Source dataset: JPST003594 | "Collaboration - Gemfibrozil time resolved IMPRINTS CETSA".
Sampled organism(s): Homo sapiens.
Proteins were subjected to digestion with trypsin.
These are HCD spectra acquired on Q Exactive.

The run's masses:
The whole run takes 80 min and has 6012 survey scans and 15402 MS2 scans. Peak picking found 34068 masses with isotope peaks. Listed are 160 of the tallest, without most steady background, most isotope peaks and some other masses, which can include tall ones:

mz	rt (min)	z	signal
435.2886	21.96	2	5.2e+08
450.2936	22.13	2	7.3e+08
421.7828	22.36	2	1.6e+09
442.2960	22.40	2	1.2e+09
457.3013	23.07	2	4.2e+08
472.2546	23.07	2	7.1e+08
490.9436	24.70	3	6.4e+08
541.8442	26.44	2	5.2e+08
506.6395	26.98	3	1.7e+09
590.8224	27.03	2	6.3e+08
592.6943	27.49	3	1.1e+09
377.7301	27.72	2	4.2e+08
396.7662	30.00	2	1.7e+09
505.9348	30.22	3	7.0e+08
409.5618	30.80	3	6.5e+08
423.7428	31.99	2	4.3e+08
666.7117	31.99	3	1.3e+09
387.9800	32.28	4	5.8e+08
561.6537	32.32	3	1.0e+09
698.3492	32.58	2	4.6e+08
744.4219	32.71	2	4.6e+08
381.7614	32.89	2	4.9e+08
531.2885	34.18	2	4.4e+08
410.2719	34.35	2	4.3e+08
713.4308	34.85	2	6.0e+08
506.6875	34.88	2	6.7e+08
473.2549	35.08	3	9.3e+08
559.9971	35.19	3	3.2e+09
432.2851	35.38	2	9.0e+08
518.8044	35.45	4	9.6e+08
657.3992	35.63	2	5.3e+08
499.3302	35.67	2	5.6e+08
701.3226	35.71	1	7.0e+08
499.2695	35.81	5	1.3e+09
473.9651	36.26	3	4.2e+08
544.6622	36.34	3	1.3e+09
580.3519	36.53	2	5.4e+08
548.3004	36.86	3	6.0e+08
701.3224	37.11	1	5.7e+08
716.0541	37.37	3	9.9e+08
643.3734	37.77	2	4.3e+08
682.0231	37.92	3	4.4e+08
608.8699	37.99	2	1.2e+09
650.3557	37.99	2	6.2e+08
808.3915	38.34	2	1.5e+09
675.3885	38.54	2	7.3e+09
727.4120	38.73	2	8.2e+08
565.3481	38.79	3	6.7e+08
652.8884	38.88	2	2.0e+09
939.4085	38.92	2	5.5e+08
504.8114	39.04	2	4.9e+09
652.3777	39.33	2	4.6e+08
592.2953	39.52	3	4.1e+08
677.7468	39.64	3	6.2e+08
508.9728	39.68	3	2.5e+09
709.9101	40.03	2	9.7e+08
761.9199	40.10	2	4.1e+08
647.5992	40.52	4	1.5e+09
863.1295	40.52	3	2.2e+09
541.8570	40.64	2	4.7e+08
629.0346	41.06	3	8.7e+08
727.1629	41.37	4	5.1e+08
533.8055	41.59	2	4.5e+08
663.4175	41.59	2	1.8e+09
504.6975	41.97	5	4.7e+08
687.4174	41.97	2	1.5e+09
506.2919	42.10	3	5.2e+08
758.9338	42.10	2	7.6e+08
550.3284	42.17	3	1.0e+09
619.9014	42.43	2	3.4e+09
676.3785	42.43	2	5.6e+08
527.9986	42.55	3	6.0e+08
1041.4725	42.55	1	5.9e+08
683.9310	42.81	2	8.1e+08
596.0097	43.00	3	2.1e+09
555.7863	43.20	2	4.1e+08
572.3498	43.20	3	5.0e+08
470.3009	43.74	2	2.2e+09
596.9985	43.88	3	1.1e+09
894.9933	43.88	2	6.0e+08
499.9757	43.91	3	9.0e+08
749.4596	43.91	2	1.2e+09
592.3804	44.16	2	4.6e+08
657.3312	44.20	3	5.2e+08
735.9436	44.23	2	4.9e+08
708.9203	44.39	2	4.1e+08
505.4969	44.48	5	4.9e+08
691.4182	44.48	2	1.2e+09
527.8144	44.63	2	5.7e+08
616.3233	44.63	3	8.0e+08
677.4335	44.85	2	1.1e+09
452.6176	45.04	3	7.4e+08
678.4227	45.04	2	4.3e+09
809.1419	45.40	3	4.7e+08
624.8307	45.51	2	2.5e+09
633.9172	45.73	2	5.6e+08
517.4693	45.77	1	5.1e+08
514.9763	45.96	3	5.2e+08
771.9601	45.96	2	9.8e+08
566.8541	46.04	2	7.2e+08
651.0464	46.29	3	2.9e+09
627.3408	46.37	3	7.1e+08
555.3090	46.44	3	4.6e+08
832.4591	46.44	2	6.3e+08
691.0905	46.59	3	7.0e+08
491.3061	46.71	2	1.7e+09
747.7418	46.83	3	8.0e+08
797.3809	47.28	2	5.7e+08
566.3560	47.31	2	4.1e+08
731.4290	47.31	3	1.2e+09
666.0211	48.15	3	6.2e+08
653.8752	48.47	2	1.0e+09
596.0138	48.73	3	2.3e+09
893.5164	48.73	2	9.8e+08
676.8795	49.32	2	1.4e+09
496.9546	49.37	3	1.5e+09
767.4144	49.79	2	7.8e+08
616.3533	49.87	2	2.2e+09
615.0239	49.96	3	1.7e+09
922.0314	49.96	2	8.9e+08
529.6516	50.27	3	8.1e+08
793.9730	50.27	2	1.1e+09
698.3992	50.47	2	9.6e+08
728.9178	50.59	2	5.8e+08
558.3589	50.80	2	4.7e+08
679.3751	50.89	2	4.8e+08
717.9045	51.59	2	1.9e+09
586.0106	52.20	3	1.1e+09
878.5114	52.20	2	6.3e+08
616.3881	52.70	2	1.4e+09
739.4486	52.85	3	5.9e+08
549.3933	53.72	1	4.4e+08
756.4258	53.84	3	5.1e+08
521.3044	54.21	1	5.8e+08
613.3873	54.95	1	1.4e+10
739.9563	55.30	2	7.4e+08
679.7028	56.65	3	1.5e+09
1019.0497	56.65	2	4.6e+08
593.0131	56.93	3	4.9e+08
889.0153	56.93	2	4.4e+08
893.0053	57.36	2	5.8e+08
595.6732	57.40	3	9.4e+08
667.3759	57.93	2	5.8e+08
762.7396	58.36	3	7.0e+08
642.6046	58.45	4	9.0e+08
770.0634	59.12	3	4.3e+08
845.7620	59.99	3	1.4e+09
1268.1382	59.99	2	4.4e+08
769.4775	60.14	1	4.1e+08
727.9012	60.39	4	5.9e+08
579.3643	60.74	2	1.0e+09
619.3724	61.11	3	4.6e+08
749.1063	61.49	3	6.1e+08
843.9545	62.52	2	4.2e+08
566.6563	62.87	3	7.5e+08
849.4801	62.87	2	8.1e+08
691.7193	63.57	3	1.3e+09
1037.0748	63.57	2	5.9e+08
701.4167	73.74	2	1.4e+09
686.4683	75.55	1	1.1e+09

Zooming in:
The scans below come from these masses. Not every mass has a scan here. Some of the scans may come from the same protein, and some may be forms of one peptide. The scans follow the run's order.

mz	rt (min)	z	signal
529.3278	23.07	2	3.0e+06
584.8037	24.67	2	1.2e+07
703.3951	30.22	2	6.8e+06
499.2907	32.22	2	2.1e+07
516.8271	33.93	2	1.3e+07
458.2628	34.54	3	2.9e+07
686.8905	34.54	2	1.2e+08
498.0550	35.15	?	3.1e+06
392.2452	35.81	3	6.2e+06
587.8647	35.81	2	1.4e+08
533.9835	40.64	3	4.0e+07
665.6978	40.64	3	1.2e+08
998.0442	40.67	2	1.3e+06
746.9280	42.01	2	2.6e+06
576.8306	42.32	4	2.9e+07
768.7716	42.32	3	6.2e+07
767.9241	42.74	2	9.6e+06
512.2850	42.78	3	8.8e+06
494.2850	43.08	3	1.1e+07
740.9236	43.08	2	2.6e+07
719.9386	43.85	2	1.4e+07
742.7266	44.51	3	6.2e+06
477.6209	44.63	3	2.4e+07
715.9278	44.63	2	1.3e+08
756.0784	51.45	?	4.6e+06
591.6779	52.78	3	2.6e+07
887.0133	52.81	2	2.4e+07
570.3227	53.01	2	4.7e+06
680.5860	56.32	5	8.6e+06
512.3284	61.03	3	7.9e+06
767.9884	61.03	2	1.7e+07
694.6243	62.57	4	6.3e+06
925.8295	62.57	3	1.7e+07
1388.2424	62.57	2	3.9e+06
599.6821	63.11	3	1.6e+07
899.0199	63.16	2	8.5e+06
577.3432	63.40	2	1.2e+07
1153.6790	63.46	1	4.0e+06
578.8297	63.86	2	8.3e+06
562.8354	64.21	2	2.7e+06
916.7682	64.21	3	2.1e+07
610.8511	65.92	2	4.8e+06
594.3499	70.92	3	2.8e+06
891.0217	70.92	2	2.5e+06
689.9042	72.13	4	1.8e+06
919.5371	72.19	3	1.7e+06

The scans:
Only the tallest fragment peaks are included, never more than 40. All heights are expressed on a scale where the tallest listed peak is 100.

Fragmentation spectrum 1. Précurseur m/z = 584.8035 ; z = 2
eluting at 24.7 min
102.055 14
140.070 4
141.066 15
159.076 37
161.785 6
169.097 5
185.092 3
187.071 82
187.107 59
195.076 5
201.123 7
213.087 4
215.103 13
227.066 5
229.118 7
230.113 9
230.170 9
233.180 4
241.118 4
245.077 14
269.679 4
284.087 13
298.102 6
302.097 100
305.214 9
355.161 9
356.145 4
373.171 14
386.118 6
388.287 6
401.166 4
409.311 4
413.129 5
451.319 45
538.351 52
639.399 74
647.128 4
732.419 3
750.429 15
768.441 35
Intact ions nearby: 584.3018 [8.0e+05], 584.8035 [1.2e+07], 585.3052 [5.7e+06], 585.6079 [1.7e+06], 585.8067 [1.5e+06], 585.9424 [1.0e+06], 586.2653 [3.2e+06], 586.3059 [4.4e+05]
Possible peptides:
1. GEDVETSK(+304.21) (prob. 0.99)
Source protein: Endothelial differentiation-related factor 1 (EDF1, O60869)
Annotated peaks: 102.06 = immonium E | 159.08 = a2 | 187.07 = b2 | 187.11 = internal DV-CO | 201.12 = internal VE-CO | 215.10 = internal DV | 227.07 = internal ED-H2O | 229.12 = internal VE | 245.08 = internal ED | 284.09 = b3-H2O | 302.10 = b3 | 305.21 = cleaved tag | 373.17 = a4 | 401.17 = b4 | 451.32 = y1 | 538.35 = y2 | 639.40 = y3 | 750.43 = y4-H2O | 768.44 = y4

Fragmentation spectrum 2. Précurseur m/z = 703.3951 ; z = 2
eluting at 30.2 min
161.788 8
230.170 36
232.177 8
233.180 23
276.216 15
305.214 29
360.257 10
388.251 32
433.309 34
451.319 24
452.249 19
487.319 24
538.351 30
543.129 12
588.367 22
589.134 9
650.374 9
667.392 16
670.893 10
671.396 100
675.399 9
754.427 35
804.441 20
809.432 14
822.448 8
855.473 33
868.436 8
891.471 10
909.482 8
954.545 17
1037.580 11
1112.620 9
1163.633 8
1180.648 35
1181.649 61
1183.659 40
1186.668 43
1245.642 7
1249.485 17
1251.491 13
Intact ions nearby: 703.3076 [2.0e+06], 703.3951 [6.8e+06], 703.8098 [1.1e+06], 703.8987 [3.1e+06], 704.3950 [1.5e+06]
Possible peptides:
1. (+304.21)-M(+15.99)VTSESK(+304.21) (prob. 0.99)
Source protein: Transferrin receptor protein 1 (TFRC, P02786)
Annotated peaks: 305.21 = cleaved tag | 433.31 = y1-H2O | 451.32 = y1 | 452.25 = b1 | 487.32 = b2-CH4SO | 538.35 = y2 | 588.37 = b3-CH4SO | 667.39 = y3 | 671.40 = prec-CH4SO++ | 675.40 = b4-CH4SO | 754.43 = y4 | 804.44 = b5-CH4SO | 855.47 = y5 | 868.44 = b5 | 891.47 = b6-CH4SO | 954.55 = y6

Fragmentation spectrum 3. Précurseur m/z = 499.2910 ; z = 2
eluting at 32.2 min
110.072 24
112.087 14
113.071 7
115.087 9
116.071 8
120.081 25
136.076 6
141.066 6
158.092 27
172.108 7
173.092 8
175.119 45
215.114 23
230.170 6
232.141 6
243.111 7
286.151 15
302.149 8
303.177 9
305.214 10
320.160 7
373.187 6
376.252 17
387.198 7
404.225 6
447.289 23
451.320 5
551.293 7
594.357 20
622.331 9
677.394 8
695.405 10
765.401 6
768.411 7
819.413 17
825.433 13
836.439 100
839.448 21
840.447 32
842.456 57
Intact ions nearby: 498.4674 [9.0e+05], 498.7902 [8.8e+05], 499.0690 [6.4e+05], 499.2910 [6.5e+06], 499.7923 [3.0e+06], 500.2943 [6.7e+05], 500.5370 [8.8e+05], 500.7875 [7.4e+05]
Possible peptides:
1. (+304.21)-AAFTAGR (prob. 0.99)
Source protein: Enolase-phosphatase E1 (ENOPH1, Q9UHY7)
Annotated peaks: 112.09 = immonium R-NH3 | 120.08 = immonium F | 158.09 = y1-NH3 | 175.12 = y1 | 215.11 = y2-NH3 | 232.14 = y2 | 286.15 = y3-NH3 | 302.15 = internal AFT-H2O | 303.18 = y3 | 305.21 = cleaved tag | 320.16 = internal AFT | 376.25 = b1 | 387.20 = y4-NH3 | 404.23 = y4 | 447.29 = b2 | 551.29 = y5 | 594.36 = b3 | 622.33 = y6 | 677.39 = b4-H2O | 695.41 = b4

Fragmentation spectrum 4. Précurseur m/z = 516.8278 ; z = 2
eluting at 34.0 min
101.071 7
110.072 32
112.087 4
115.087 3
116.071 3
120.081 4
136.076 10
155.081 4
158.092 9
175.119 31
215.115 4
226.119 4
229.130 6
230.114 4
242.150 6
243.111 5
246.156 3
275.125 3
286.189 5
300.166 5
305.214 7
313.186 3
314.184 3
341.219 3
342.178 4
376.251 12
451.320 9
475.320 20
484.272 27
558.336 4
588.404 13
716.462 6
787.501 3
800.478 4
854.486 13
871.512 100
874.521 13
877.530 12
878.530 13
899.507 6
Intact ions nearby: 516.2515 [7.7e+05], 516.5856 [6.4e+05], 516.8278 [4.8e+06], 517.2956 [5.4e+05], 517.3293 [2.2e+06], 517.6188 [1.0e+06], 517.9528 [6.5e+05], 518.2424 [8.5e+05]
Possible peptides:
1. (+304.21)-AVLQAAR (prob. 0.99)
Source protein: Hypoxia up-regulated protein 1 (HYOU1, Q9Y4L1) (or a close relative)
Annotated peaks: 101.07 = immonium Q | 112.09 = immonium R-NH3 | 158.09 = y1-NH3 | 175.12 = y1 | 229.13 = y2-NH3 | 246.16 = y2 | 300.17 = y3-NH3 | 305.21 = cleaved tag | 313.19 = internal LQA | 341.22 = internal VLQ | 376.25 = b1 | 475.32 = b2 | 558.34 = y5 | 588.40 = b3 | 716.46 = b4 | 787.50 = b5

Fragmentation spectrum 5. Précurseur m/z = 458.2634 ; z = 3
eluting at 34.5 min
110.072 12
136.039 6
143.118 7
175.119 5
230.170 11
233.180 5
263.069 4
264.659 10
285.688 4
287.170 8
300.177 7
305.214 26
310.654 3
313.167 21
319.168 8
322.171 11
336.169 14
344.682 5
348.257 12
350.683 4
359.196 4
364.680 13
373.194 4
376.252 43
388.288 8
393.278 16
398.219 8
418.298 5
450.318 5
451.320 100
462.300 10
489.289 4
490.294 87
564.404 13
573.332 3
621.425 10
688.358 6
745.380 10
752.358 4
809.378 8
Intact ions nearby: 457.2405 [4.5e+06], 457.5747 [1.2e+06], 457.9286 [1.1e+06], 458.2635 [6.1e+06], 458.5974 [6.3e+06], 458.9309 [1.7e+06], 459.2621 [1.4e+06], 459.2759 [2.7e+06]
Possible peptides:
1. (+304.21)-ANM(+15.99)DGLK(+304.21) (prob. 0.99)
Source protein: Signal recognition particle 14 kDa protein (SRP14, P37108)
Annotated peaks: 263.07 = internal M(+15.99)D | 305.21 = cleaved tag | 348.26 = a1 | 376.25 = b1 | 451.32 = y1 | 462.30 = a2 | 490.29 = b2 | 564.40 = y2 | 573.33 = b3-CH4SO | 621.43 = y3 | 688.36 = b4-CH4SO | 745.38 = b5-CH4SO | 752.36 = b4 | 809.38 = b5

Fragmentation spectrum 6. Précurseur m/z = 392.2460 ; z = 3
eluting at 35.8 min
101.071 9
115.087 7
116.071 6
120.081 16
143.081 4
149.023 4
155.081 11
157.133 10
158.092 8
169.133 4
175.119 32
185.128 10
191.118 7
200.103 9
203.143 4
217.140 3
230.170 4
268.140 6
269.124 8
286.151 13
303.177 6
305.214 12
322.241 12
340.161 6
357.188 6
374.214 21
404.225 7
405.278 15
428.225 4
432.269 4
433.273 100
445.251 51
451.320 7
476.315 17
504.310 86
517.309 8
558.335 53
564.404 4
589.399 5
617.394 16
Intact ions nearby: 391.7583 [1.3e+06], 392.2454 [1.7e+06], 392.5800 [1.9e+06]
Possible peptides:
1. (+304.21)-QAILAAQR (prob. 0.99)
Source protein: Endothelial differentiation-related factor 1 (EDF1, O60869)
Annotated peaks: 101.07 = immonium Q | 115.09 = internal AA-CO | 143.08 = internal AA | 157.13 = internal AI-CO | 158.09 = y1-NH3 | 175.12 = y1 | 185.13 = internal AI | 200.10 = internal AQ | 286.15 = y2-NH3 | 303.18 = y2 | 305.21 = cleaved tag | 357.19 = y3-NH3 | 374.21 = y3 | 405.28 = a1 | 428.23 = y4-NH3 | 433.27 = b1 | 445.25 = y4 | 476.32 = a2 | 504.31 = b2 | 558.34 = y5 | 589.40 = a3 | 617.39 = b3

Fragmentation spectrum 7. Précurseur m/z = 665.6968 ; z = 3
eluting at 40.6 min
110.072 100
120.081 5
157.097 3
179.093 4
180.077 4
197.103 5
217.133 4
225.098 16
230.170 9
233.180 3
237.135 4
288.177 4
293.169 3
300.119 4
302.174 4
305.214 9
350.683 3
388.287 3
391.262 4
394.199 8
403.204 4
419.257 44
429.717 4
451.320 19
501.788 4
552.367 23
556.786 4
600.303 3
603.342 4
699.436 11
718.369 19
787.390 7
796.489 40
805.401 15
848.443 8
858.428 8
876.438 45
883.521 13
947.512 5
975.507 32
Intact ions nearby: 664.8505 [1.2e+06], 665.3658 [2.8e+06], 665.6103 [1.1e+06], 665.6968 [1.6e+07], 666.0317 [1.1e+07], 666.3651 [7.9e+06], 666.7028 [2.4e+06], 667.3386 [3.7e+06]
Possible peptides:
1. (+304.21)-NPSDSAVHSPFTK(+304.21) (prob. 0.99)
Source protein: Ubiquitin-associated protein 2-like (UBAP2L, Q14157)
Annotated peaks: 110.07 = immonium H | 120.08 = immonium F | 197.10 = internal HS-CO | 225.10 = internal HS | 237.14 = internal VH | 300.12 = internal PSD | 305.21 = cleaved tag | 391.26 = a1 | 419.26 = b1 | 451.32 = y1 | 501.79 = y6-H2O++ | 552.37 = y2 | 556.79 = b8++ | 600.30 = b9++ | 603.34 = b3 | 699.44 = y3 | 718.37 = b4 | 787.39 = b5-H2O | 796.49 = y4 | 805.40 = b5 | 848.44 = a6 | 858.43 = b6-H2O | 876.44 = b6 | 883.52 = y5 | 947.51 = a7 | 975.51 = b7

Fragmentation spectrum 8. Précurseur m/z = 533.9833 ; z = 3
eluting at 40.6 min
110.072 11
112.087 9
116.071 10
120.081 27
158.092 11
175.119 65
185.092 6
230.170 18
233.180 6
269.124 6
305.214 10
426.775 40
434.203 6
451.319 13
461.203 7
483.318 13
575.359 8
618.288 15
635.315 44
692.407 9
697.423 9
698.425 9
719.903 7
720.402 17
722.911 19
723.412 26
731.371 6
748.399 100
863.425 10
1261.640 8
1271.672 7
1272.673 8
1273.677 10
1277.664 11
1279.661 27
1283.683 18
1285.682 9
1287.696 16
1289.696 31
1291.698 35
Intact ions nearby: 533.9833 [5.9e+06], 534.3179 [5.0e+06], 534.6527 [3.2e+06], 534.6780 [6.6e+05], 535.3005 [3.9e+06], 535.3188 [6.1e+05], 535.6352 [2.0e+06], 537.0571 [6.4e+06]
Possible peptides:
1. (+304.21)-K(+304.21)DIPSFER (prob. 0.99)
Source protein: 26S proteasome non-ATPase regulatory subunit 8 (PSMD8, P48556)
Annotated peaks: 112.09 = immonium R-NH3 | 120.08 = immonium F | 158.09 = y1-NH3 | 175.12 = y1 | 185.09 = internal PS | 305.21 = cleaved tag | 426.78 = b2++ | 434.20 = y3-NH3 | 461.20 = internal PSFE | 483.32 = b3++ | 575.36 = b5++ | 618.29 = y5-NH3 | 635.32 = y5 | 731.37 = y6-NH3 | 748.40 = y6 | 863.43 = y7

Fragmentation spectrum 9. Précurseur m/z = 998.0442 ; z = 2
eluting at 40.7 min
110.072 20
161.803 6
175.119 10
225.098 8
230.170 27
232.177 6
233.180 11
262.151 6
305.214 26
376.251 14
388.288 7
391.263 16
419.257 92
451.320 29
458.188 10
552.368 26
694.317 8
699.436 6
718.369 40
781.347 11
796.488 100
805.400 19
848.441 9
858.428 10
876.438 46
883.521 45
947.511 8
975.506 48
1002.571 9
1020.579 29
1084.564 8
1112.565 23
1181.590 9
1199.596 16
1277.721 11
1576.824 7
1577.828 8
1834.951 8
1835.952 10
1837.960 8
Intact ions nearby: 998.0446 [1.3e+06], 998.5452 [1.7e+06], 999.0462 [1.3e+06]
Same neutral mass as scan 7, at another charge and at about the same time. Recurring here: scan 7's b5, b6, b7, y1, y2, y3, y4 and y5.
Possible peptides:
1. (+304.21)-NPSDSAVHSPFTK(+304.21) (prob. 0.99)
Source protein: Ubiquitin-associated protein 2-like (UBAP2L, Q14157)
Annotated peaks: 110.07 = immonium H | 225.10 = internal HS | 305.21 = cleaved tag | 391.26 = a1 | 419.26 = b1 | 451.32 = y1 | 458.19 = internal PSDSA | 552.37 = y2 | 699.44 = y3 | 718.37 = b4 | 796.49 = y4 | 805.40 = b5 | 848.44 = a6 | 858.43 = b6-H2O | 876.44 = b6 | 883.52 = y5 | 947.51 = a7 | 975.51 = b7 | 1002.57 = y6-H2O | 1020.58 = y6 | 1084.56 = a8 | 1112.57 = b8 | 1181.59 = b9-H2O | 1199.60 = b9 | 1277.72 = y9 | 1576.82 = y12 | 1577.83 = y12 13C

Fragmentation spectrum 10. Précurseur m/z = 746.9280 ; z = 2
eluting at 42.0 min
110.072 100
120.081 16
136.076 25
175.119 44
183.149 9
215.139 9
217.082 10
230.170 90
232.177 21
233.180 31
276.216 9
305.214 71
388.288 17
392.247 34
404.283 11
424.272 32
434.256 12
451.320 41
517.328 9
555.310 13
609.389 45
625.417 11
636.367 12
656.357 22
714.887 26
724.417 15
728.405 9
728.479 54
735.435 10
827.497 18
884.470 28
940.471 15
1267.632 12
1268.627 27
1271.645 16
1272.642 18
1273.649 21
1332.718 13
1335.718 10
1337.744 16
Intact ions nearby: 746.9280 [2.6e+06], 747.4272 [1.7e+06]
Possible peptides:
1. (+304.21)-SYTLN(+0.98)GTK(+304.21) (prob. 0.99)
Source protein: Glutaryl-CoA dehydrogenase, mitochondrial (GCDH, Q92947)
Annotated peaks: 136.08 = immonium Y | 305.21 = cleaved tag | 392.25 = b1 | 451.32 = y1 | 555.31 = b2 | 609.39 = y3 | 656.36 = b3 | 724.42 = y4 | 884.47 = b5

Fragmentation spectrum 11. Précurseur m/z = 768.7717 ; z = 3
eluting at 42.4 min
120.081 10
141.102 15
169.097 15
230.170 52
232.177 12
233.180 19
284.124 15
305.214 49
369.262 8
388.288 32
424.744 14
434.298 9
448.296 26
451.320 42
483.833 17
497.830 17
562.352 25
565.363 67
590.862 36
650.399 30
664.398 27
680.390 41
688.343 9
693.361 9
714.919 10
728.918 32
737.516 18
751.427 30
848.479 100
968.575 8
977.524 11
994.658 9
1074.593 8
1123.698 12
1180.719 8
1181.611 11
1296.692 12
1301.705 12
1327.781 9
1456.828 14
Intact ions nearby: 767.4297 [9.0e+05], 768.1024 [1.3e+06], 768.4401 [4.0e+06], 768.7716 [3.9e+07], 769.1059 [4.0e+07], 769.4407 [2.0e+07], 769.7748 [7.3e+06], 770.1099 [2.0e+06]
Possible peptides:
1. (+304.21)-K(+304.21)GTVEGFEPADNK(+304.21) (prob. 0.99)
Source protein: Signal recognition particle 14 kDa protein (SRP14, P37108)
Annotated peaks: 120.08 = immonium F | 141.10 = internal PA-CO | 169.10 = internal PA | 284.12 = internal PAD | 305.21 = cleaved tag | 369.26 = b1++ | 424.74 = y5++ | 434.30 = y1-NH3 | 448.30 = b3++ | 451.32 = y1 | 497.83 = b4++ | 562.35 = b5++ | 565.36 = y2 | 590.86 = b6++ | 664.40 = b7++ | 680.39 = y3 | 728.92 = b8++ | 737.52 = b1 | 751.43 = y4 | 848.48 = y5 | 977.52 = y6 | 994.66 = b4 | 1123.70 = b5 | 1180.72 = b6 | 1181.61 = y8 | 1327.78 = b7 | 1456.83 = b8

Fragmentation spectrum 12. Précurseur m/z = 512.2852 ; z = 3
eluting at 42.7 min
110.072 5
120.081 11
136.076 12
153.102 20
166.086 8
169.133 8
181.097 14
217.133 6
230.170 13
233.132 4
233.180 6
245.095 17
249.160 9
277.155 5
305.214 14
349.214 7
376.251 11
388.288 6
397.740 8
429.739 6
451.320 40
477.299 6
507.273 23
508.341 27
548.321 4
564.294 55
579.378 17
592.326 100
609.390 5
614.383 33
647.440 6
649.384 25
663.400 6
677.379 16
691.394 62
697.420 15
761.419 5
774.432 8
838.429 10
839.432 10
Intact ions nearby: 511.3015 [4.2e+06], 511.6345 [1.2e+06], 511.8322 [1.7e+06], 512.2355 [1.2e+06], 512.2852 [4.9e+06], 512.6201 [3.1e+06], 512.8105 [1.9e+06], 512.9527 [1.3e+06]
Possible peptides:
1. (+304.21)-SDGIPM(+15.99)YK(+304.21) (prob. 0.99)
Source protein: Testin (TES, Q9UGI8)
Annotated peaks: 136.08 = immonium Y | 305.21 = cleaved tag | 397.74 = y4-CH4SO++ | 429.74 = y4++ | 451.32 = y1 | 507.27 = b2 | 564.29 = b3 | 614.38 = y2 | 649.38 = a4 | 677.38 = b4 | 697.42 = y3-CH4SO | 761.42 = y3 | 774.43 = b5

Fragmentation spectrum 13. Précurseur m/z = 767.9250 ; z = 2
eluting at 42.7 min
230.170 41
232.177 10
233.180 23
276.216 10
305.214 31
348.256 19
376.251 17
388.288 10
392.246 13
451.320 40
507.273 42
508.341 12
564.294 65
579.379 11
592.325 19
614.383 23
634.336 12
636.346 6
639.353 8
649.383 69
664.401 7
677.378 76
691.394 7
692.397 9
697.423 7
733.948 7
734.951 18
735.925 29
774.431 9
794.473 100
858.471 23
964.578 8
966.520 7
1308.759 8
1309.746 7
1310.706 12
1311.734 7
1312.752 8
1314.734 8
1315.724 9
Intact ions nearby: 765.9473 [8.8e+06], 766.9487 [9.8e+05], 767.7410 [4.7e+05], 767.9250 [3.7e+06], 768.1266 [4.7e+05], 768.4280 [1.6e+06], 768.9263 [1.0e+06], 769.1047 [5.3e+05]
Same neutral mass as scan 12, in a different charge state and at about the same time. Shared peaks include that scan's b2, b3, b4, b5, y1 and y2.
Possible peptides:
1. (+304.21)-SDGIPM(+15.99)YK(+304.21) (prob. 0.99)
Source protein: Testin (TES, Q9UGI8)
Annotated peaks: 305.21 = cleaved tag | 392.25 = b1 | 451.32 = y1 | 507.27 = b2 | 564.29 = b3 | 614.38 = y2 | 649.38 = a4 | 677.38 = b4 | 697.42 = y3-CH4SO | 735.93 = prec-CH4SO++ | 774.43 = b5 | 794.47 = y4-CH4SO | 858.47 = y4 | 964.58 = y6-CH4SO

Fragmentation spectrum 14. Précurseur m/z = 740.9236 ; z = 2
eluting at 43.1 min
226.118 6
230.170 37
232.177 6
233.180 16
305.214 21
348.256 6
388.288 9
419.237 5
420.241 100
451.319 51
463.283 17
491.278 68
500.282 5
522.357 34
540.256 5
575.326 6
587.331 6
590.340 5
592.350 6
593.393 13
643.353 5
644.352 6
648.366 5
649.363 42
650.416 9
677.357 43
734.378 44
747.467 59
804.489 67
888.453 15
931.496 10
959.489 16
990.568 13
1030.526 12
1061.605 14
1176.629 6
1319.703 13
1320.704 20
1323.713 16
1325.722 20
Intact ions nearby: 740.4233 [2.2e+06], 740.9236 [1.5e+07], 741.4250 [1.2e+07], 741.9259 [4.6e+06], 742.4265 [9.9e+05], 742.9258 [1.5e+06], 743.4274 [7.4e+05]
Possible peptides:
1. (+304.21)-DAWGPGAAK(+304.21) (prob. 0.99)
Source protein: Transferrin receptor protein 1 (TFRC, P02786) (or a close relative)
Annotated peaks: 226.12 = internal PGA | 305.21 = cleaved tag | 420.24 = b1 | 451.32 = y1 | 463.28 = a2 | 491.28 = b2 | 522.36 = y2 | 593.39 = y3 | 649.36 = a3 | 650.42 = y4 | 677.36 = b3 | 734.38 = b4 | 747.47 = y5 | 804.49 = y6 | 888.45 = b6 | 931.50 = a7 | 959.49 = b7 | 990.57 = y7 | 1030.53 = b8 | 1061.61 = y8

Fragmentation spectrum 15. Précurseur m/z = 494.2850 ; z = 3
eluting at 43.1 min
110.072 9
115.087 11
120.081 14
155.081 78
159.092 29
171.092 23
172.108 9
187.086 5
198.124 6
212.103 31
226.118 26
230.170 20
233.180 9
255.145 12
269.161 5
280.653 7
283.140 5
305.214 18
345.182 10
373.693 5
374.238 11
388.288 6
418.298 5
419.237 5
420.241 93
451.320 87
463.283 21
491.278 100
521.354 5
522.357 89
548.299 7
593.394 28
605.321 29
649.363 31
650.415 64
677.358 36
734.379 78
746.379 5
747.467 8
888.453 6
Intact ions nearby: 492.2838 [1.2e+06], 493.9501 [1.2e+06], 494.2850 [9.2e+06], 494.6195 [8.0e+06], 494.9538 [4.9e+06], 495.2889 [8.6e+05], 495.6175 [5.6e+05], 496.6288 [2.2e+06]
The same neutral mass as scan 14, at another charge and at about the same time. The peaks in common include scan 14's b3, b4, b6, y1, y2, y3, y4 and y5.
Possible peptides:
1. (+304.21)-DAWGPGAAK(+304.21) (prob. 0.99)
Source protein: Transferrin receptor protein 1 (TFRC, P02786) (or a close relative)
Annotated peaks: 155.08 = internal GP | 159.09 = immonium W | 212.10 = internal GPG | 226.12 = internal PGA | 283.14 = internal GPGA | 305.21 = cleaved tag | 374.24 = y5++ | 420.24 = b1 | 451.32 = y1 | 463.28 = a2 | 491.28 = b2 | 522.36 = y2 | 593.39 = y3 | 649.36 = a3 | 650.42 = y4 | 677.36 = b3 | 734.38 = b4 | 747.47 = y5 | 888.45 = b6

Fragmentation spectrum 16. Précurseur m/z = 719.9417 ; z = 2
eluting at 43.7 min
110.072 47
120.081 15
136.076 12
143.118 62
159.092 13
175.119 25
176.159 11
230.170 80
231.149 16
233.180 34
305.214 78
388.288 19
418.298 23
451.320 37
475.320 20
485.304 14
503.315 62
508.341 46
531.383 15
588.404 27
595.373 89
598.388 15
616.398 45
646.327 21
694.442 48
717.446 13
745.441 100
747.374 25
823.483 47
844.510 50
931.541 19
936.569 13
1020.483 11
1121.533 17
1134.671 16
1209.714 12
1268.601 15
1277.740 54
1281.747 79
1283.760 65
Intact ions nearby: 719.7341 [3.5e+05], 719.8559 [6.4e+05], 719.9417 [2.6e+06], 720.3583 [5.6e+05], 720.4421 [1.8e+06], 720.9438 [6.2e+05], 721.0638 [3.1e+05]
Possible peptides:
1. (+304.21)-PTIEVSGK(+304.21) (prob. 0.99)
Source protein: Glutathione reductase, mitochondrial (GSR, P00390)
Annotated peaks: 305.21 = cleaved tag | 451.32 = y1 | 475.32 = a2 | 485.30 = b2-H2O | 503.32 = b2 | 508.34 = y2 | 588.40 = a3 | 595.37 = y3 | 598.39 = b3-H2O | 616.40 = b3 | 694.44 = y4 | 717.45 = a4 | 745.44 = b4 | 823.48 = y5 | 844.51 = b5 | 931.54 = b6 | 936.57 = y6

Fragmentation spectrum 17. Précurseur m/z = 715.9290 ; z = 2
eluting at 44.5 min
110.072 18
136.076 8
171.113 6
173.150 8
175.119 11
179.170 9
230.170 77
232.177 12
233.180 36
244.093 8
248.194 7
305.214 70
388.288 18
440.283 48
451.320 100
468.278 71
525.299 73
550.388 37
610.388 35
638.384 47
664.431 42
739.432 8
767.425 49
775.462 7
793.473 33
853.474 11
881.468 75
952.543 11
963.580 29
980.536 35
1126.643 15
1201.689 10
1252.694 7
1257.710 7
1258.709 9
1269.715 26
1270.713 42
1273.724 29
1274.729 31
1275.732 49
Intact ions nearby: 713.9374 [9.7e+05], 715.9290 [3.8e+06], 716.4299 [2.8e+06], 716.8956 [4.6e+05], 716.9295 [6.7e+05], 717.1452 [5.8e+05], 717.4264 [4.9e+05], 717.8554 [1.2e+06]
Possible peptides:
1. (+304.21)-YGIENVK(+304.21) (prob. 0.99)
Source protein: Glutathione reductase, mitochondrial (GSR, P00390)
Annotated peaks: 136.08 = immonium Y | 171.11 = internal GI | 244.09 = internal EN | 305.21 = cleaved tag | 440.28 = a1 | 451.32 = y1 | 468.28 = b1 | 525.30 = b2 | 550.39 = y2 | 610.39 = a3 | 638.38 = b3 | 664.43 = y3 | 739.43 = a4 | 767.43 = b4 | 775.46 = y4-H2O | 793.47 = y4 | 853.47 = a5 | 881.47 = b5 | 952.54 = a6 | 963.58 = y6 | 980.54 = b6

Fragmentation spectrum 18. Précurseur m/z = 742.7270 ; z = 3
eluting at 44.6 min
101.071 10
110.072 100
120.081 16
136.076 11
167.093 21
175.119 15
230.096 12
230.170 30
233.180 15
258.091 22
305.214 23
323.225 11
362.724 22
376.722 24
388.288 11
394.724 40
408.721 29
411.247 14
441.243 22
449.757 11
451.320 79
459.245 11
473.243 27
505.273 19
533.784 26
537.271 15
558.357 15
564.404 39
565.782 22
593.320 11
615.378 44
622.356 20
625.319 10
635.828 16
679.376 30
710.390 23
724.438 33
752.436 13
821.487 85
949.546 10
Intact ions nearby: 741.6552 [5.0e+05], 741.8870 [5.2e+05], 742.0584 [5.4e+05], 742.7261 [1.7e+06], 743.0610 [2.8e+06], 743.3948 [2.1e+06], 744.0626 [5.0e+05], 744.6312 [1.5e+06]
Possible peptides:
1. (+304.21)-M(+15.99)GLGHEQGFGAPC(+57.02)LK(+304.21) (prob. 0.99)
Source protein: Testin (TES, Q9UGI8)
Annotated peaks: 101.07 = immonium Q | 110.07 = immonium H | 120.08 = immonium F | 230.10 = internal PC(+57.02)-CO | 258.09 = internal PC(+57.02) | 305.21 = cleaved tag | 362.72 = y3++ | 408.72 = b5++ | 411.25 = y4++ | 451.32 = y1 | 473.24 = b6++ | 537.27 = b7++ | 558.36 = b3-CH4SO | 564.40 = y2 | 565.78 = b8++ | 615.38 = b4-CH4SO | 622.36 = b3 | 679.38 = b4 | 724.44 = y3 | 752.44 = b5-CH4SO | 821.49 = y4 | 949.55 = y6

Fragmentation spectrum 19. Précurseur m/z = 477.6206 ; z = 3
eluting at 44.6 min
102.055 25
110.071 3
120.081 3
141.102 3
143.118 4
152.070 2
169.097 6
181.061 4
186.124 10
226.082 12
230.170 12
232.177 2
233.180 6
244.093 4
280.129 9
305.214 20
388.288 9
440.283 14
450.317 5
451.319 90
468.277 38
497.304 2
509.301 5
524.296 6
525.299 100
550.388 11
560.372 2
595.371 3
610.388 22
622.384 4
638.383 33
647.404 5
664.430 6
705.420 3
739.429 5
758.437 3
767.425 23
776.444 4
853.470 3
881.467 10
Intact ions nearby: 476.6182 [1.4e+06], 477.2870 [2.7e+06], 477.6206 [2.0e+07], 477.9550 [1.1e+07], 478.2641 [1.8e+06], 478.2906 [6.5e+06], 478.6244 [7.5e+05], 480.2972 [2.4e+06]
The same neutral mass as scan 17, at another charge and at about the same time. The peaks in common include scan 17's b1, b2, b3, b4, b5, y1, y2 and y3.
Possible peptides:
1. (+304.21)-YGIENVK(+304.21) (prob. 0.99)
Source protein: Glutathione reductase, mitochondrial (GSR, P00390)
Annotated peaks: 102.06 = immonium E | 226.08 = internal EN-H2O | 244.09 = internal EN | 305.21 = cleaved tag | 440.28 = a1 | 451.32 = y1 | 468.28 = b1 | 497.30 = a2 | 525.30 = b2 | 550.39 = y2 | 610.39 = a3 | 638.38 = b3 | 647.40 = y3-NH3 | 664.43 = y3 | 739.43 = a4 | 767.43 = b4 | 776.44 = y4-NH3 | 853.47 = a5 | 881.47 = b5

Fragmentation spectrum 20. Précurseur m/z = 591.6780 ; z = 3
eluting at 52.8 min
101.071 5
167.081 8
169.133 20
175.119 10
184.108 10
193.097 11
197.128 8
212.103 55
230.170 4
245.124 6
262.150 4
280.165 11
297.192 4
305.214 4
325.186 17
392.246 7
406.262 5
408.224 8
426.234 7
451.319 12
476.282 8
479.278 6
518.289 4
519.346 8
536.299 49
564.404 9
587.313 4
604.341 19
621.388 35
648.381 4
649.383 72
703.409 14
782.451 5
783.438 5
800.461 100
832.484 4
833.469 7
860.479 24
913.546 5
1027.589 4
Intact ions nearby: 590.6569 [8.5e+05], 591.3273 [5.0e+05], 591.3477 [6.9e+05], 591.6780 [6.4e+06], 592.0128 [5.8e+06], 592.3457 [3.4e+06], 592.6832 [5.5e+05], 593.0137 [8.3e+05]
Possible peptides:
1. (+304.21)-SSGLPNIPVQTISR (prob. 0.99)
Source protein: Transferrin receptor protein 1 (TFRC, P02786)
Annotated peaks: 101.07 = immonium Q | 169.13 = internal PV-CO | 175.12 = y1 | 184.11 = internal PN-CO | 197.13 = internal PV | 212.10 = internal PN | 245.12 = y2-NH3 | 262.15 = y2 | 305.21 = cleaved tag | 325.19 = internal LPN | 392.25 = b1 | 426.23 = internal PVQT | 476.28 = y4 | 479.28 = b2 | 518.29 = b3-H2O | 536.30 = b3 | 587.31 = y5-NH3 | 604.34 = y5 | 621.39 = a4 | 649.38 = b4 | 703.41 = y6 | 782.45 = y7-H2O | 783.44 = y7-NH3 | 800.46 = y7 | 832.48 = a6 | 860.48 = b6 | 913.55 = y8 | 1027.59 = y9

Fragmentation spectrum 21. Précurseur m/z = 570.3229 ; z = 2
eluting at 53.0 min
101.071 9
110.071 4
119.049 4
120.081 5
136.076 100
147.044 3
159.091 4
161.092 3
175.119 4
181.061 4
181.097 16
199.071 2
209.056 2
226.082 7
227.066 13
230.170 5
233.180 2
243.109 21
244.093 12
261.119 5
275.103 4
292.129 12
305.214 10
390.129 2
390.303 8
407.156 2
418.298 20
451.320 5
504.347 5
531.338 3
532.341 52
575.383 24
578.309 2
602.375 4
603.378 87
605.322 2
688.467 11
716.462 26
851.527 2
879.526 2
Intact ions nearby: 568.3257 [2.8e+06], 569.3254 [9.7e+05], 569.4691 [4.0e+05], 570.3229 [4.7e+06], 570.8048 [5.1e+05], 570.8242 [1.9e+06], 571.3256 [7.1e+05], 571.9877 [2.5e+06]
Possible peptides:
1. (+304.21)-LNAIYQN (prob. 0.95)
Source protein: Glutathione reductase, mitochondrial (GSR, P00390)
Annotated peaks: 101.07 = immonium Q | 136.08 = immonium Y | 243.11 = y2-H2O | 244.09 = y2-NH3 | 261.12 = y2 | 292.13 = internal YQ | 305.21 = cleaved tag | 390.30 = a1 | 407.16 = y3-NH3 | 418.30 = b1 | 504.35 = a2 | 532.34 = b2 | 575.38 = a3 | 603.38 = b3 | 688.47 = a4 | 716.46 = b4 | 851.53 = a5 | 879.53 = b5

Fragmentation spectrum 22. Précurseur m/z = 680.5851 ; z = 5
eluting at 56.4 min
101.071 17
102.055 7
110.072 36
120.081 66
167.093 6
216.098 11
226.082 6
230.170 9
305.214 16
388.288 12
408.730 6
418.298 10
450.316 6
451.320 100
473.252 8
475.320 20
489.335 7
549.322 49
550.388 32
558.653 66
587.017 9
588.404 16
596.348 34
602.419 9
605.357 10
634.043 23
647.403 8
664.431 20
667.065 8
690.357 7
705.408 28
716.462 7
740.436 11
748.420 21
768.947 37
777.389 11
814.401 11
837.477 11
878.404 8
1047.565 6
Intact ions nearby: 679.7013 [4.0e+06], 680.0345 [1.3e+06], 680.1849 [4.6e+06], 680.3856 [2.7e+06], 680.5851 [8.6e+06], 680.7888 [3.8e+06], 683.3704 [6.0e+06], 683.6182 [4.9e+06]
Possible peptides:
1. (+304.21)-LGIQTDDK(+304.21)GHIIVDEFQNTNVK(+304.21) via the M+2 peak (prob. 0.98)
Source protein: Glutathione reductase, mitochondrial (GSR, P00390)
Annotated peaks: 101.07 = immonium Q | 102.06 = immonium E | 110.07 = immonium H | 120.08 = immonium F | 216.10 = internal NT | 305.21 = cleaved tag | 418.30 = b1 | 451.32 = y1 | 475.32 = b2 | 550.39 = y2 | 558.65 = b10+++ | 588.40 = b3 | 596.35 = b11+++ | 605.36 = internal DK(+304.21)G | 634.04 = b12+++ | 647.40 = y3-NH3 | 664.43 = y3 | 667.07 = b13+++ | 705.41 = b14+++ | 716.46 = b4 | 740.44 = b8++ | 748.42 = b15+++ | 768.95 = b9++ | 837.48 = b10++ | 1047.57 = b7

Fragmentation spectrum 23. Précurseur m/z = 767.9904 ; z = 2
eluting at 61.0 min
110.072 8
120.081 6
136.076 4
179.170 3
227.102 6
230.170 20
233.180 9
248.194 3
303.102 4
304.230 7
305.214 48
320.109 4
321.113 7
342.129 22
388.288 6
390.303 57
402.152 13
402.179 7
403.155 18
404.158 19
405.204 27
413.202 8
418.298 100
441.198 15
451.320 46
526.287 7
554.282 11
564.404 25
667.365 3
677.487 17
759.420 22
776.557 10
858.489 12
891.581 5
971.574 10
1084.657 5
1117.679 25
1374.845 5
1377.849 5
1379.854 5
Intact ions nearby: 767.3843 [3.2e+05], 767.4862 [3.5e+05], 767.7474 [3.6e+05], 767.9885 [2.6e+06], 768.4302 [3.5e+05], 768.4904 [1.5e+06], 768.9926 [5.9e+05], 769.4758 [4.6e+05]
Possible peptides:
1. (+304.21)-LPEDVLLK(+304.21) (prob. 0.99)
Source protein: Geranylgeranyl transferase type-2 subunit alpha (RABGGTA, Q92696)
Annotated peaks: 227.10 = internal PE | 305.21 = cleaved tag | 342.13 = internal PED | 390.30 = a1 | 418.30 = b1 | 441.20 = internal PEDV | 451.32 = y1 | 554.28 = internal PEDVL | 564.40 = y2 | 667.37 = internal PEDVLL | 677.49 = y3 | 759.42 = b4 | 776.56 = y4 | 858.49 = b5 | 891.58 = y5 | 971.57 = b6 | 1084.66 = b7 | 1117.68 = y7

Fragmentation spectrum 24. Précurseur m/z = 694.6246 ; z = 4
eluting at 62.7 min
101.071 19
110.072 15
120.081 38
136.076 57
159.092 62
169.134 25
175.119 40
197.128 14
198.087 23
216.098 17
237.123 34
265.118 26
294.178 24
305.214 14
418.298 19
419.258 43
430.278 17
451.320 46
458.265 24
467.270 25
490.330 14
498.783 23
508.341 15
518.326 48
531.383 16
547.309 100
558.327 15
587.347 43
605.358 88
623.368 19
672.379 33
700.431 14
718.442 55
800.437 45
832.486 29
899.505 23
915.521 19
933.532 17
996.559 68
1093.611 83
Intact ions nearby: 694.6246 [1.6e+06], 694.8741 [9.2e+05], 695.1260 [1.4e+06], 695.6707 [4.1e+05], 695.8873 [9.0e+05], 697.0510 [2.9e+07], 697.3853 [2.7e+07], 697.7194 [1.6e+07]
Possible peptides:
1. (+304.21)-NVSINTVTYEWAPPVQNQALAR (prob. 0.99)
Source protein: Testin (TES, Q9UGI8)
Annotated peaks: 101.07 = immonium Q | 136.08 = immonium Y | 159.09 = immonium W | 169.13 = internal PV-CO | 175.12 = y1 | 197.13 = internal PV | 198.09 = internal NT-H2O | 216.10 = internal NT | 237.12 = internal TY-CO | 265.12 = internal TY | 305.21 = cleaved tag | 419.26 = b1 | 430.28 = y4 | 490.33 = a2 | 498.78 = y9++ | 518.33 = b2 | 547.31 = y10++ | 587.35 = b3-H2O | 605.36 = b3 | 672.38 = y6 | 700.43 = b4-H2O | 718.44 = b4 | 800.44 = y7 | 832.49 = b5 | 899.51 = y8 | 915.52 = b6-H2O | 933.53 = b6 | 996.56 = y9 | 1093.61 = y10

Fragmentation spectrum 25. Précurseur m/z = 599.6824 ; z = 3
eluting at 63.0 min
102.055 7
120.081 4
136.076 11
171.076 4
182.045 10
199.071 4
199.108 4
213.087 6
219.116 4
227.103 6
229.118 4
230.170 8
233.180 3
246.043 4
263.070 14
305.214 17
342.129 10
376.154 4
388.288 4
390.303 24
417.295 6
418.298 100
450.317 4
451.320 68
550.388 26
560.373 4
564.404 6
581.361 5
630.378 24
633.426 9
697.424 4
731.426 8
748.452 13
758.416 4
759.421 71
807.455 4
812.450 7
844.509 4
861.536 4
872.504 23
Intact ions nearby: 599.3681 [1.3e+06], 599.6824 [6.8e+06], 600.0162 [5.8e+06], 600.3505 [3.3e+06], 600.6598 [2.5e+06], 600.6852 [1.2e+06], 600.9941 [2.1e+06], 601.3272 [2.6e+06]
Possible peptides:
1. (+304.21)-IPDEIIDM(+15.99)VK(+304.21) (prob. 0.99)
Source protein: U6 snRNA-associated Sm-like protein LSm4 (LSM4, Q9Y4Z0)
Annotated peaks: 102.06 = immonium E | 213.09 = internal PD | 229.12 = internal ID | 263.07 = internal DM(+15.99) | 305.21 = cleaved tag | 342.13 = internal PDE | 376.15 = internal IDM(+15.99) | 390.30 = a1 | 418.30 = b1 | 451.32 = y1 | 550.39 = y2 | 630.38 = b3 | 633.43 = y3-CH4SO | 697.42 = y3 | 731.43 = a4 | 748.45 = y4-CH4SO | 759.42 = b4 | 812.45 = y4 | 844.51 = a5 | 861.54 = y5-CH4SO | 872.50 = b5

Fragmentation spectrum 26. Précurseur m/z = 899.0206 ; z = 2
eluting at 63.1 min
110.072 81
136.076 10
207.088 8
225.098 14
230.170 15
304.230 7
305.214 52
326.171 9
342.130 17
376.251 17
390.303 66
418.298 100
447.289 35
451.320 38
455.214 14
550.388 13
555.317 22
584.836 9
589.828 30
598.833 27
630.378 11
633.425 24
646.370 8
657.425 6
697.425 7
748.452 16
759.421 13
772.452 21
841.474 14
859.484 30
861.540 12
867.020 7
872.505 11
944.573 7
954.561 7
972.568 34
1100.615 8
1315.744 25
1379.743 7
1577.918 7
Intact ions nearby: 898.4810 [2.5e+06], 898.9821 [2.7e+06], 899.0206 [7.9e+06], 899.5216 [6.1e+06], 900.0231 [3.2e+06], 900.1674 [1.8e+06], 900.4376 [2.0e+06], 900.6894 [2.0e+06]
Same neutral mass as scan 25, in a different charge state and at about the same time. Shared peaks include scan 25's b1, b3, b4, b5, y1, y2 and y3.
Possible peptides:
1. (+304.21)-IPDEIIDM(+15.99)VK(+304.21) (prob. 0.99)
Source protein: U6 snRNA-associated Sm-like protein LSm4 (LSM4, Q9Y4Z0)
Annotated peaks: 305.21 = cleaved tag | 342.13 = internal PDE | 390.30 = a1 | 418.30 = b1 | 451.32 = y1 | 455.21 = internal PDEI | 550.39 = y2 | 630.38 = b3 | 633.43 = y3-CH4SO | 697.43 = y3 | 748.45 = y4-CH4SO | 759.42 = b4 | 861.54 = y5-CH4SO | 867.02 = prec-CH4SO++ | 872.51 = b5 | 1100.62 = b7 | 1315.74 = y9-CH4SO | 1379.74 = y9

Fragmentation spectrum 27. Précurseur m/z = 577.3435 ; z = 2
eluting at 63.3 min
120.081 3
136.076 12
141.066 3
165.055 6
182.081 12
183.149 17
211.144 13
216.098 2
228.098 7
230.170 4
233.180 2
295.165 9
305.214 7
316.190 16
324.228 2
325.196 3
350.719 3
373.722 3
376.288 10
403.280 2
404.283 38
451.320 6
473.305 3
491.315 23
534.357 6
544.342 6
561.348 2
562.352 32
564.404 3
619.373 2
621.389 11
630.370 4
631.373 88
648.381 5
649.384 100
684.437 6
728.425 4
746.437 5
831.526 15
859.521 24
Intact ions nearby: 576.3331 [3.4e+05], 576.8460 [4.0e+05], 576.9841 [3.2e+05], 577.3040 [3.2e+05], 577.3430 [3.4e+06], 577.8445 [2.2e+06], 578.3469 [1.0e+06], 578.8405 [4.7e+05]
Possible peptides:
1. (+304.21)-VSASPLLY (prob. 0.99)
Source protein: Transferrin receptor protein 1 (TFRC, P02786)
Annotated peaks: 136.08 = immonium Y | 182.08 = y1 | 183.15 = internal PL-CO | 211.14 = internal PL | 295.17 = y2 | 305.21 = cleaved tag | 324.23 = internal PLL | 376.29 = a1 | 404.28 = b1 | 473.31 = b2-H2O | 491.32 = b2 | 534.36 = a3 | 544.34 = b3-H2O | 562.35 = b3 | 621.39 = a4 | 631.37 = b4-H2O | 649.38 = b4 | 728.43 = b5-H2O | 746.44 = b5 | 831.53 = a6 | 859.52 = b6

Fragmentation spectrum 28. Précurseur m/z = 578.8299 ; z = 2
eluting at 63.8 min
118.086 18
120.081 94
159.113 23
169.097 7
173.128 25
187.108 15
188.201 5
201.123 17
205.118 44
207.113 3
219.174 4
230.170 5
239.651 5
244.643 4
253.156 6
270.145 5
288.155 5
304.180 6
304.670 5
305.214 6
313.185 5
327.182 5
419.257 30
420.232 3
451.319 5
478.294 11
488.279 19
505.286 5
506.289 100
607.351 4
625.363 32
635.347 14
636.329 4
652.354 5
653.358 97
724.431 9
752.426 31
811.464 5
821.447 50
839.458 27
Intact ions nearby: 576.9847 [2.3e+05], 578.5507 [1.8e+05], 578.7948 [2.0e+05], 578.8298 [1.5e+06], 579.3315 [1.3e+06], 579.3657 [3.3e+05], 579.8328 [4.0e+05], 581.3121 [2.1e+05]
Possible peptides:
1. (+304.21)-NSFVSLSV (prob. 0.99)
Source protein: cAMP-dependent protein kinase type I-alpha regulatory subunit (PRKAR1A, P10644)
Annotated peaks: 118.09 = y1 | 120.08 = immonium F | 173.13 = internal SL-CO | 187.11 = y2-H2O | 201.12 = internal SL | 205.12 = y2 | 270.15 = internal SLS-H2O | 288.16 = internal SLS | 305.21 = cleaved tag | 419.26 = b1 | 478.29 = a2 | 488.28 = b2-H2O | 506.29 = b2 | 625.36 = a3 | 635.35 = b3-H2O | 636.33 = b3-NH3 | 653.36 = b3 | 724.43 = a4 | 752.43 = b4 | 811.46 = a5 | 821.45 = b5-H2O | 839.46 = b5

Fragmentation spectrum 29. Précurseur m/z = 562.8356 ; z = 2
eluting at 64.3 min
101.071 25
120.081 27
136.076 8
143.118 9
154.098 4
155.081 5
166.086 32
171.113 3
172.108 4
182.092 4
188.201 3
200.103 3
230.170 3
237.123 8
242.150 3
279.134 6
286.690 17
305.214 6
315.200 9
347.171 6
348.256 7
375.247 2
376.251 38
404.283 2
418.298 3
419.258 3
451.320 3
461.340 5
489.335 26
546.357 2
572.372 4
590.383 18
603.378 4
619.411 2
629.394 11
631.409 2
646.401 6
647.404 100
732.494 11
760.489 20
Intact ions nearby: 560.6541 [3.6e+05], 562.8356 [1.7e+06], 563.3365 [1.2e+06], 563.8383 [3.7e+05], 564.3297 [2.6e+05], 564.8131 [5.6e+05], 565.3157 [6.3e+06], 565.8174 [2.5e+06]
Possible peptides:
1. (+304.21)-AITGIQAF (prob. 0.99)
Source protein: Glutaryl-CoA dehydrogenase, mitochondrial (GCDH, Q92947)
Annotated peaks: 101.07 = immonium Q | 120.08 = immonium F | 143.12 = internal GI-CO | 166.09 = y1 | 171.11 = internal GI | 172.11 = internal QA-CO | 200.10 = internal QA | 237.12 = y2 | 242.15 = internal IQ | 305.21 = cleaved tag | 347.17 = y3-H2O | 348.26 = a1 | 376.25 = b1 | 461.34 = a2 | 489.34 = b2 | 572.37 = b3-H2O | 590.38 = b3 | 619.41 = a4 | 629.39 = b4-H2O | 647.40 = b4 | 732.49 = a5 | 760.49 = b5

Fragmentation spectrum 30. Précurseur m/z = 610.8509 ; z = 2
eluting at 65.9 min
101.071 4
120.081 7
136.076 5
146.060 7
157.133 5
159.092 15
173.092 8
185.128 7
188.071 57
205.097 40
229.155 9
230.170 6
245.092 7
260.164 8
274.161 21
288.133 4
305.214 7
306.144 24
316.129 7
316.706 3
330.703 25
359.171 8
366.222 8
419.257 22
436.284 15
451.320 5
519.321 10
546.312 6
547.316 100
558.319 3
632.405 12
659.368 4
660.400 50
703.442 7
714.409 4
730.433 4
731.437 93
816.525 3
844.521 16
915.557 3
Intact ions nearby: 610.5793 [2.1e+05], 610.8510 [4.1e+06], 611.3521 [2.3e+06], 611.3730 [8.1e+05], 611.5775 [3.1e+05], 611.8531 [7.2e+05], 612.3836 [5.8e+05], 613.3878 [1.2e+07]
Possible peptides:
1. (+304.21)-NQLALATW (prob. 0.99)
Source protein: Transferrin receptor protein 1 (TFRC, P02786)
Annotated peaks: 101.07 = immonium Q | 157.13 = internal LA-CO | 159.09 = immonium W | 173.09 = internal AT | 185.13 = internal LA | 205.10 = y1 | 288.13 = y2-H2O | 305.21 = cleaved tag | 306.14 = y2 | 359.17 = y3-H2O | 419.26 = b1 | 519.32 = a2 | 547.32 = b2 | 632.41 = a3 | 660.40 = b3 | 703.44 = a4 | 714.41 = b4-NH3 | 731.44 = b4 | 816.53 = a5 | 844.52 = b5 | 915.56 = b6

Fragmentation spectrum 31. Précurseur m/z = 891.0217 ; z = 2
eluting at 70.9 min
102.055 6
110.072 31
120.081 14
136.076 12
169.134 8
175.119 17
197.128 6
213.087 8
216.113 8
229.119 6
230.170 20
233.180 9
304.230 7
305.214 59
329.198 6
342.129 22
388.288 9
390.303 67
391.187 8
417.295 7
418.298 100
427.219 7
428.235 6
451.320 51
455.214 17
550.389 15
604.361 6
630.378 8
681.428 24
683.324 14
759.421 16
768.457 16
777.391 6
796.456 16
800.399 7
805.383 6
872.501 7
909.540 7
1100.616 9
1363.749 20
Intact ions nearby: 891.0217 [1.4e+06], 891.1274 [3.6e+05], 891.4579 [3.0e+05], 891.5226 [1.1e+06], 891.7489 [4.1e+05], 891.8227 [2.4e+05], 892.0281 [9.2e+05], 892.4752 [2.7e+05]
Against scan 25, this peptide measures about 16.00 Da lighter. The peaks in common include scan 25's b1, b3, b4, b5, y1 and y2. Moved by the same mass: scan 25's y3 to 681.43, y4 to 796.46.
Possible peptides:
1. (+304.21)-IPDEIIDMVK(+304.21) (prob. 0.99)
Source protein: U6 snRNA-associated Sm-like protein LSm4 (LSM4, Q9Y4Z0)
Annotated peaks: 102.06 = immonium E | 213.09 = internal PD | 229.12 = internal ID | 305.21 = cleaved tag | 342.13 = internal PDE | 390.30 = a1 | 418.30 = b1 | 451.32 = y1 | 455.21 = internal PDEI | 550.39 = y2 | 630.38 = b3 | 681.43 = y3 | 683.32 = internal PDEIID | 759.42 = b4 | 796.46 = y4 | 872.50 = b5 | 909.54 = y5 | 1100.62 = b7 | 1363.75 = y9

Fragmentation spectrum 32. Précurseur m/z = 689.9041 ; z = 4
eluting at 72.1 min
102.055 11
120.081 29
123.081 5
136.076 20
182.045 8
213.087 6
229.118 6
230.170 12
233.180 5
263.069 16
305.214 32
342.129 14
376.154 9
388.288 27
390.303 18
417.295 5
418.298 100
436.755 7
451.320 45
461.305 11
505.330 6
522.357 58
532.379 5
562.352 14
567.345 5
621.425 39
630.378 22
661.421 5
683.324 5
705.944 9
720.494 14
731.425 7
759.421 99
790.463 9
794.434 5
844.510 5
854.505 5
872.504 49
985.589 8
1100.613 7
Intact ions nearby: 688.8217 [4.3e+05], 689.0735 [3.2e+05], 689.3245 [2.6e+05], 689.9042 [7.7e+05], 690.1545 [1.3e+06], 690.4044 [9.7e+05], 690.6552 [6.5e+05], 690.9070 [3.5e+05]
Against scan 26, this peptide measures about 959.56 Da heavier. Shared peaks include scan 26's b1, b3, b4, b5, b7 and y1.
Possible peptides:
1. (+304.21)-IPDEIIDM(+15.99)VK(+304.21)EEVVAK(+304.21) (prob. 0.99)
Source protein: U6 snRNA-associated Sm-like protein LSm4 (LSM4, Q9Y4Z0)
Annotated peaks: 102.06 = immonium E | 213.09 = internal PD | 229.12 = internal ID | 263.07 = internal DM(+15.99) | 305.21 = cleaved tag | 342.13 = internal PDE | 376.15 = internal IDM(+15.99) | 390.30 = a1 | 418.30 = b1 | 451.32 = y1 | 505.33 = y2-NH3 | 522.36 = y2 | 532.38 = internal VK(+304.21) | 562.35 = internal K(+304.21)E | 621.43 = y3 | 630.38 = b3 | 661.42 = internal VK(+304.21)E | 683.32 = internal PDEIID | 705.94 = y7++ | 720.49 = y4 | 731.43 = a4 | 759.42 = b4 | 790.46 = internal VK(+304.21)EE | 844.51 = a5 | 872.50 = b5 | 985.59 = b6 | 1100.61 = b7

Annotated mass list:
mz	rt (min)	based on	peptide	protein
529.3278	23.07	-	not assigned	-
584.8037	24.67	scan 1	GEDVETSK(+304.21)	EDF1
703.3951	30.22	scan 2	(+304.21)-M(+15.99)VTSESK(+304.21)	TFRC
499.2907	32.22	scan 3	(+304.21)-AAFTAGR	ENOPH1
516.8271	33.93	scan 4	(+304.21)-AVLQAAR	HYOU1 (or a close relative)
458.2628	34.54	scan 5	(+304.21)-ANM(+15.99)DGLK(+304.21)	SRP14
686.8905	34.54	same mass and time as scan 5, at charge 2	(+304.21)-ANM(+15.99)DGLK(+304.21)	SRP14
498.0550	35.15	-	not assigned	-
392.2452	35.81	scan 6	(+304.21)-QAILAAQR	EDF1
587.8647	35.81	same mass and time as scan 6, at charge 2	(+304.21)-QAILAAQR	EDF1
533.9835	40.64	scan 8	(+304.21)-K(+304.21)DIPSFER	PSMD8
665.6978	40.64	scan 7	(+304.21)-NPSDSAVHSPFTK(+304.21)	UBAP2L
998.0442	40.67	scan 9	(+304.21)-NPSDSAVHSPFTK(+304.21)	UBAP2L
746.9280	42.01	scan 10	(+304.21)-SYTLN(+0.98)GTK(+304.21)	GCDH
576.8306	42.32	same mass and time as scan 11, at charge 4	(+304.21)-K(+304.21)GTVEGFEPADNK(+304.21)	SRP14
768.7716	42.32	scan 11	(+304.21)-K(+304.21)GTVEGFEPADNK(+304.21)	SRP14
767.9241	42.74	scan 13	(+304.21)-SDGIPM(+15.99)YK(+304.21)	TES
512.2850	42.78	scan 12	(+304.21)-SDGIPM(+15.99)YK(+304.21)	TES
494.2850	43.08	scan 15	(+304.21)-DAWGPGAAK(+304.21)	TFRC (or a close relative)
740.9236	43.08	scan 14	(+304.21)-DAWGPGAAK(+304.21)	TFRC (or a close relative)
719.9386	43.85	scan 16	(+304.21)-PTIEVSGK(+304.21)	GSR
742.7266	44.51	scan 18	(+304.21)-M(+15.99)GLGHEQGFGAPC(+57.02)LK(+304.21)	TES
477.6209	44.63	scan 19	(+304.21)-YGIENVK(+304.21)	GSR
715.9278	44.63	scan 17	(+304.21)-YGIENVK(+304.21)	GSR
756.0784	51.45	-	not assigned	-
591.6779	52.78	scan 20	(+304.21)-SSGLPNIPVQTISR	TFRC
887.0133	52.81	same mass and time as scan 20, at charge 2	(+304.21)-SSGLPNIPVQTISR	TFRC
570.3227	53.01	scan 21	(+304.21)-LNAIYQN	GSR
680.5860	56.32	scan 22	(+304.21)-LGIQTDDK(+304.21)GHIIVDEFQNTNVK(+304.21) via the M+2 peak	GSR
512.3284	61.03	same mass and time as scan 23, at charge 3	(+304.21)-LPEDVLLK(+304.21)	RABGGTA
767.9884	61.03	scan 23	(+304.21)-LPEDVLLK(+304.21)	RABGGTA
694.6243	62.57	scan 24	(+304.21)-NVSINTVTYEWAPPVQNQALAR	TES
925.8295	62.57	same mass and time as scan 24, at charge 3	(+304.21)-NVSINTVTYEWAPPVQNQALAR	TES
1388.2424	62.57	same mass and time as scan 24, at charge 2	(+304.21)-NVSINTVTYEWAPPVQNQALAR	TES
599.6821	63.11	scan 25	(+304.21)-IPDEIIDM(+15.99)VK(+304.21)	LSM4
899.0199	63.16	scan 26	(+304.21)-IPDEIIDM(+15.99)VK(+304.21)	LSM4
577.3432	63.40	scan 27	(+304.21)-VSASPLLY	TFRC
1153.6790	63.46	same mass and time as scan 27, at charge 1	(+304.21)-VSASPLLY	TFRC
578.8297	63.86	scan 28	(+304.21)-NSFVSLSV	PRKAR1A
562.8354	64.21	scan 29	(+304.21)-AITGIQAF	GCDH
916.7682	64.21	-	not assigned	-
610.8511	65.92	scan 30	(+304.21)-NQLALATW	TFRC
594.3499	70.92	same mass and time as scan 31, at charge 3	(+304.21)-IPDEIIDMVK(+304.21)	LSM4
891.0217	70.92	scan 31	(+304.21)-IPDEIIDMVK(+304.21)	LSM4
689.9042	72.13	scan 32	(+304.21)-IPDEIIDM(+15.99)VK(+304.21)EEVVAK(+304.21)	LSM4
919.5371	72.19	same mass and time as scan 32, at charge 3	(+304.21)-IPDEIIDM(+15.99)VK(+304.21)EEVVAK(+304.21)	LSM4

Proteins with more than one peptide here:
- Scans 1 and 6: 2 peptides of Endothelial differentiation-related factor 1 (EDF1, O60869). These scans cover residues 26-33 and 35-42 of its 148 residues.
- Scans 2, 14, 15, 20, 27 and 30: 5 peptides of Transferrin receptor protein 1 (TFRC, P02786). These scans cover residues 326-339, 365-371, 410-418, 496-503 and 733-740 of its 760 residues. 1 of the peptides could also come from a close relative.
- Scans 5 and 11: 2 peptides of Signal recognition particle 14 kDa protein (SRP14, P37108). These scans cover residues 43-55 and 89-95 of its 136 residues.
- Scans 10 and 29: 2 peptides of Glutaryl-CoA dehydrogenase, mitochondrial (GCDH, Q92947). These scans cover residues 203-210 and 427-434 of its 438 residues.
- Scans 12, 13, 18 and 24: 3 peptides of Testin (TES, Q9UGI8). These scans cover residues 10-24, 81-88 and 103-124 of its 421 residues.
- Scans 16, 17, 19, 21 and 22: 4 peptides of Glutathione reductase, mitochondrial (GSR, P00390). These scans cover residues 154-160, 182-189, 347-368 and 435-441 of its 522 residues.
- Scans 25, 26, 31 and 32: 2 peptides of U6 snRNA-associated Sm-like protein LSm4 (LSM4, Q9Y4Z0). These scans cover residues 71-86 of its 139 residues.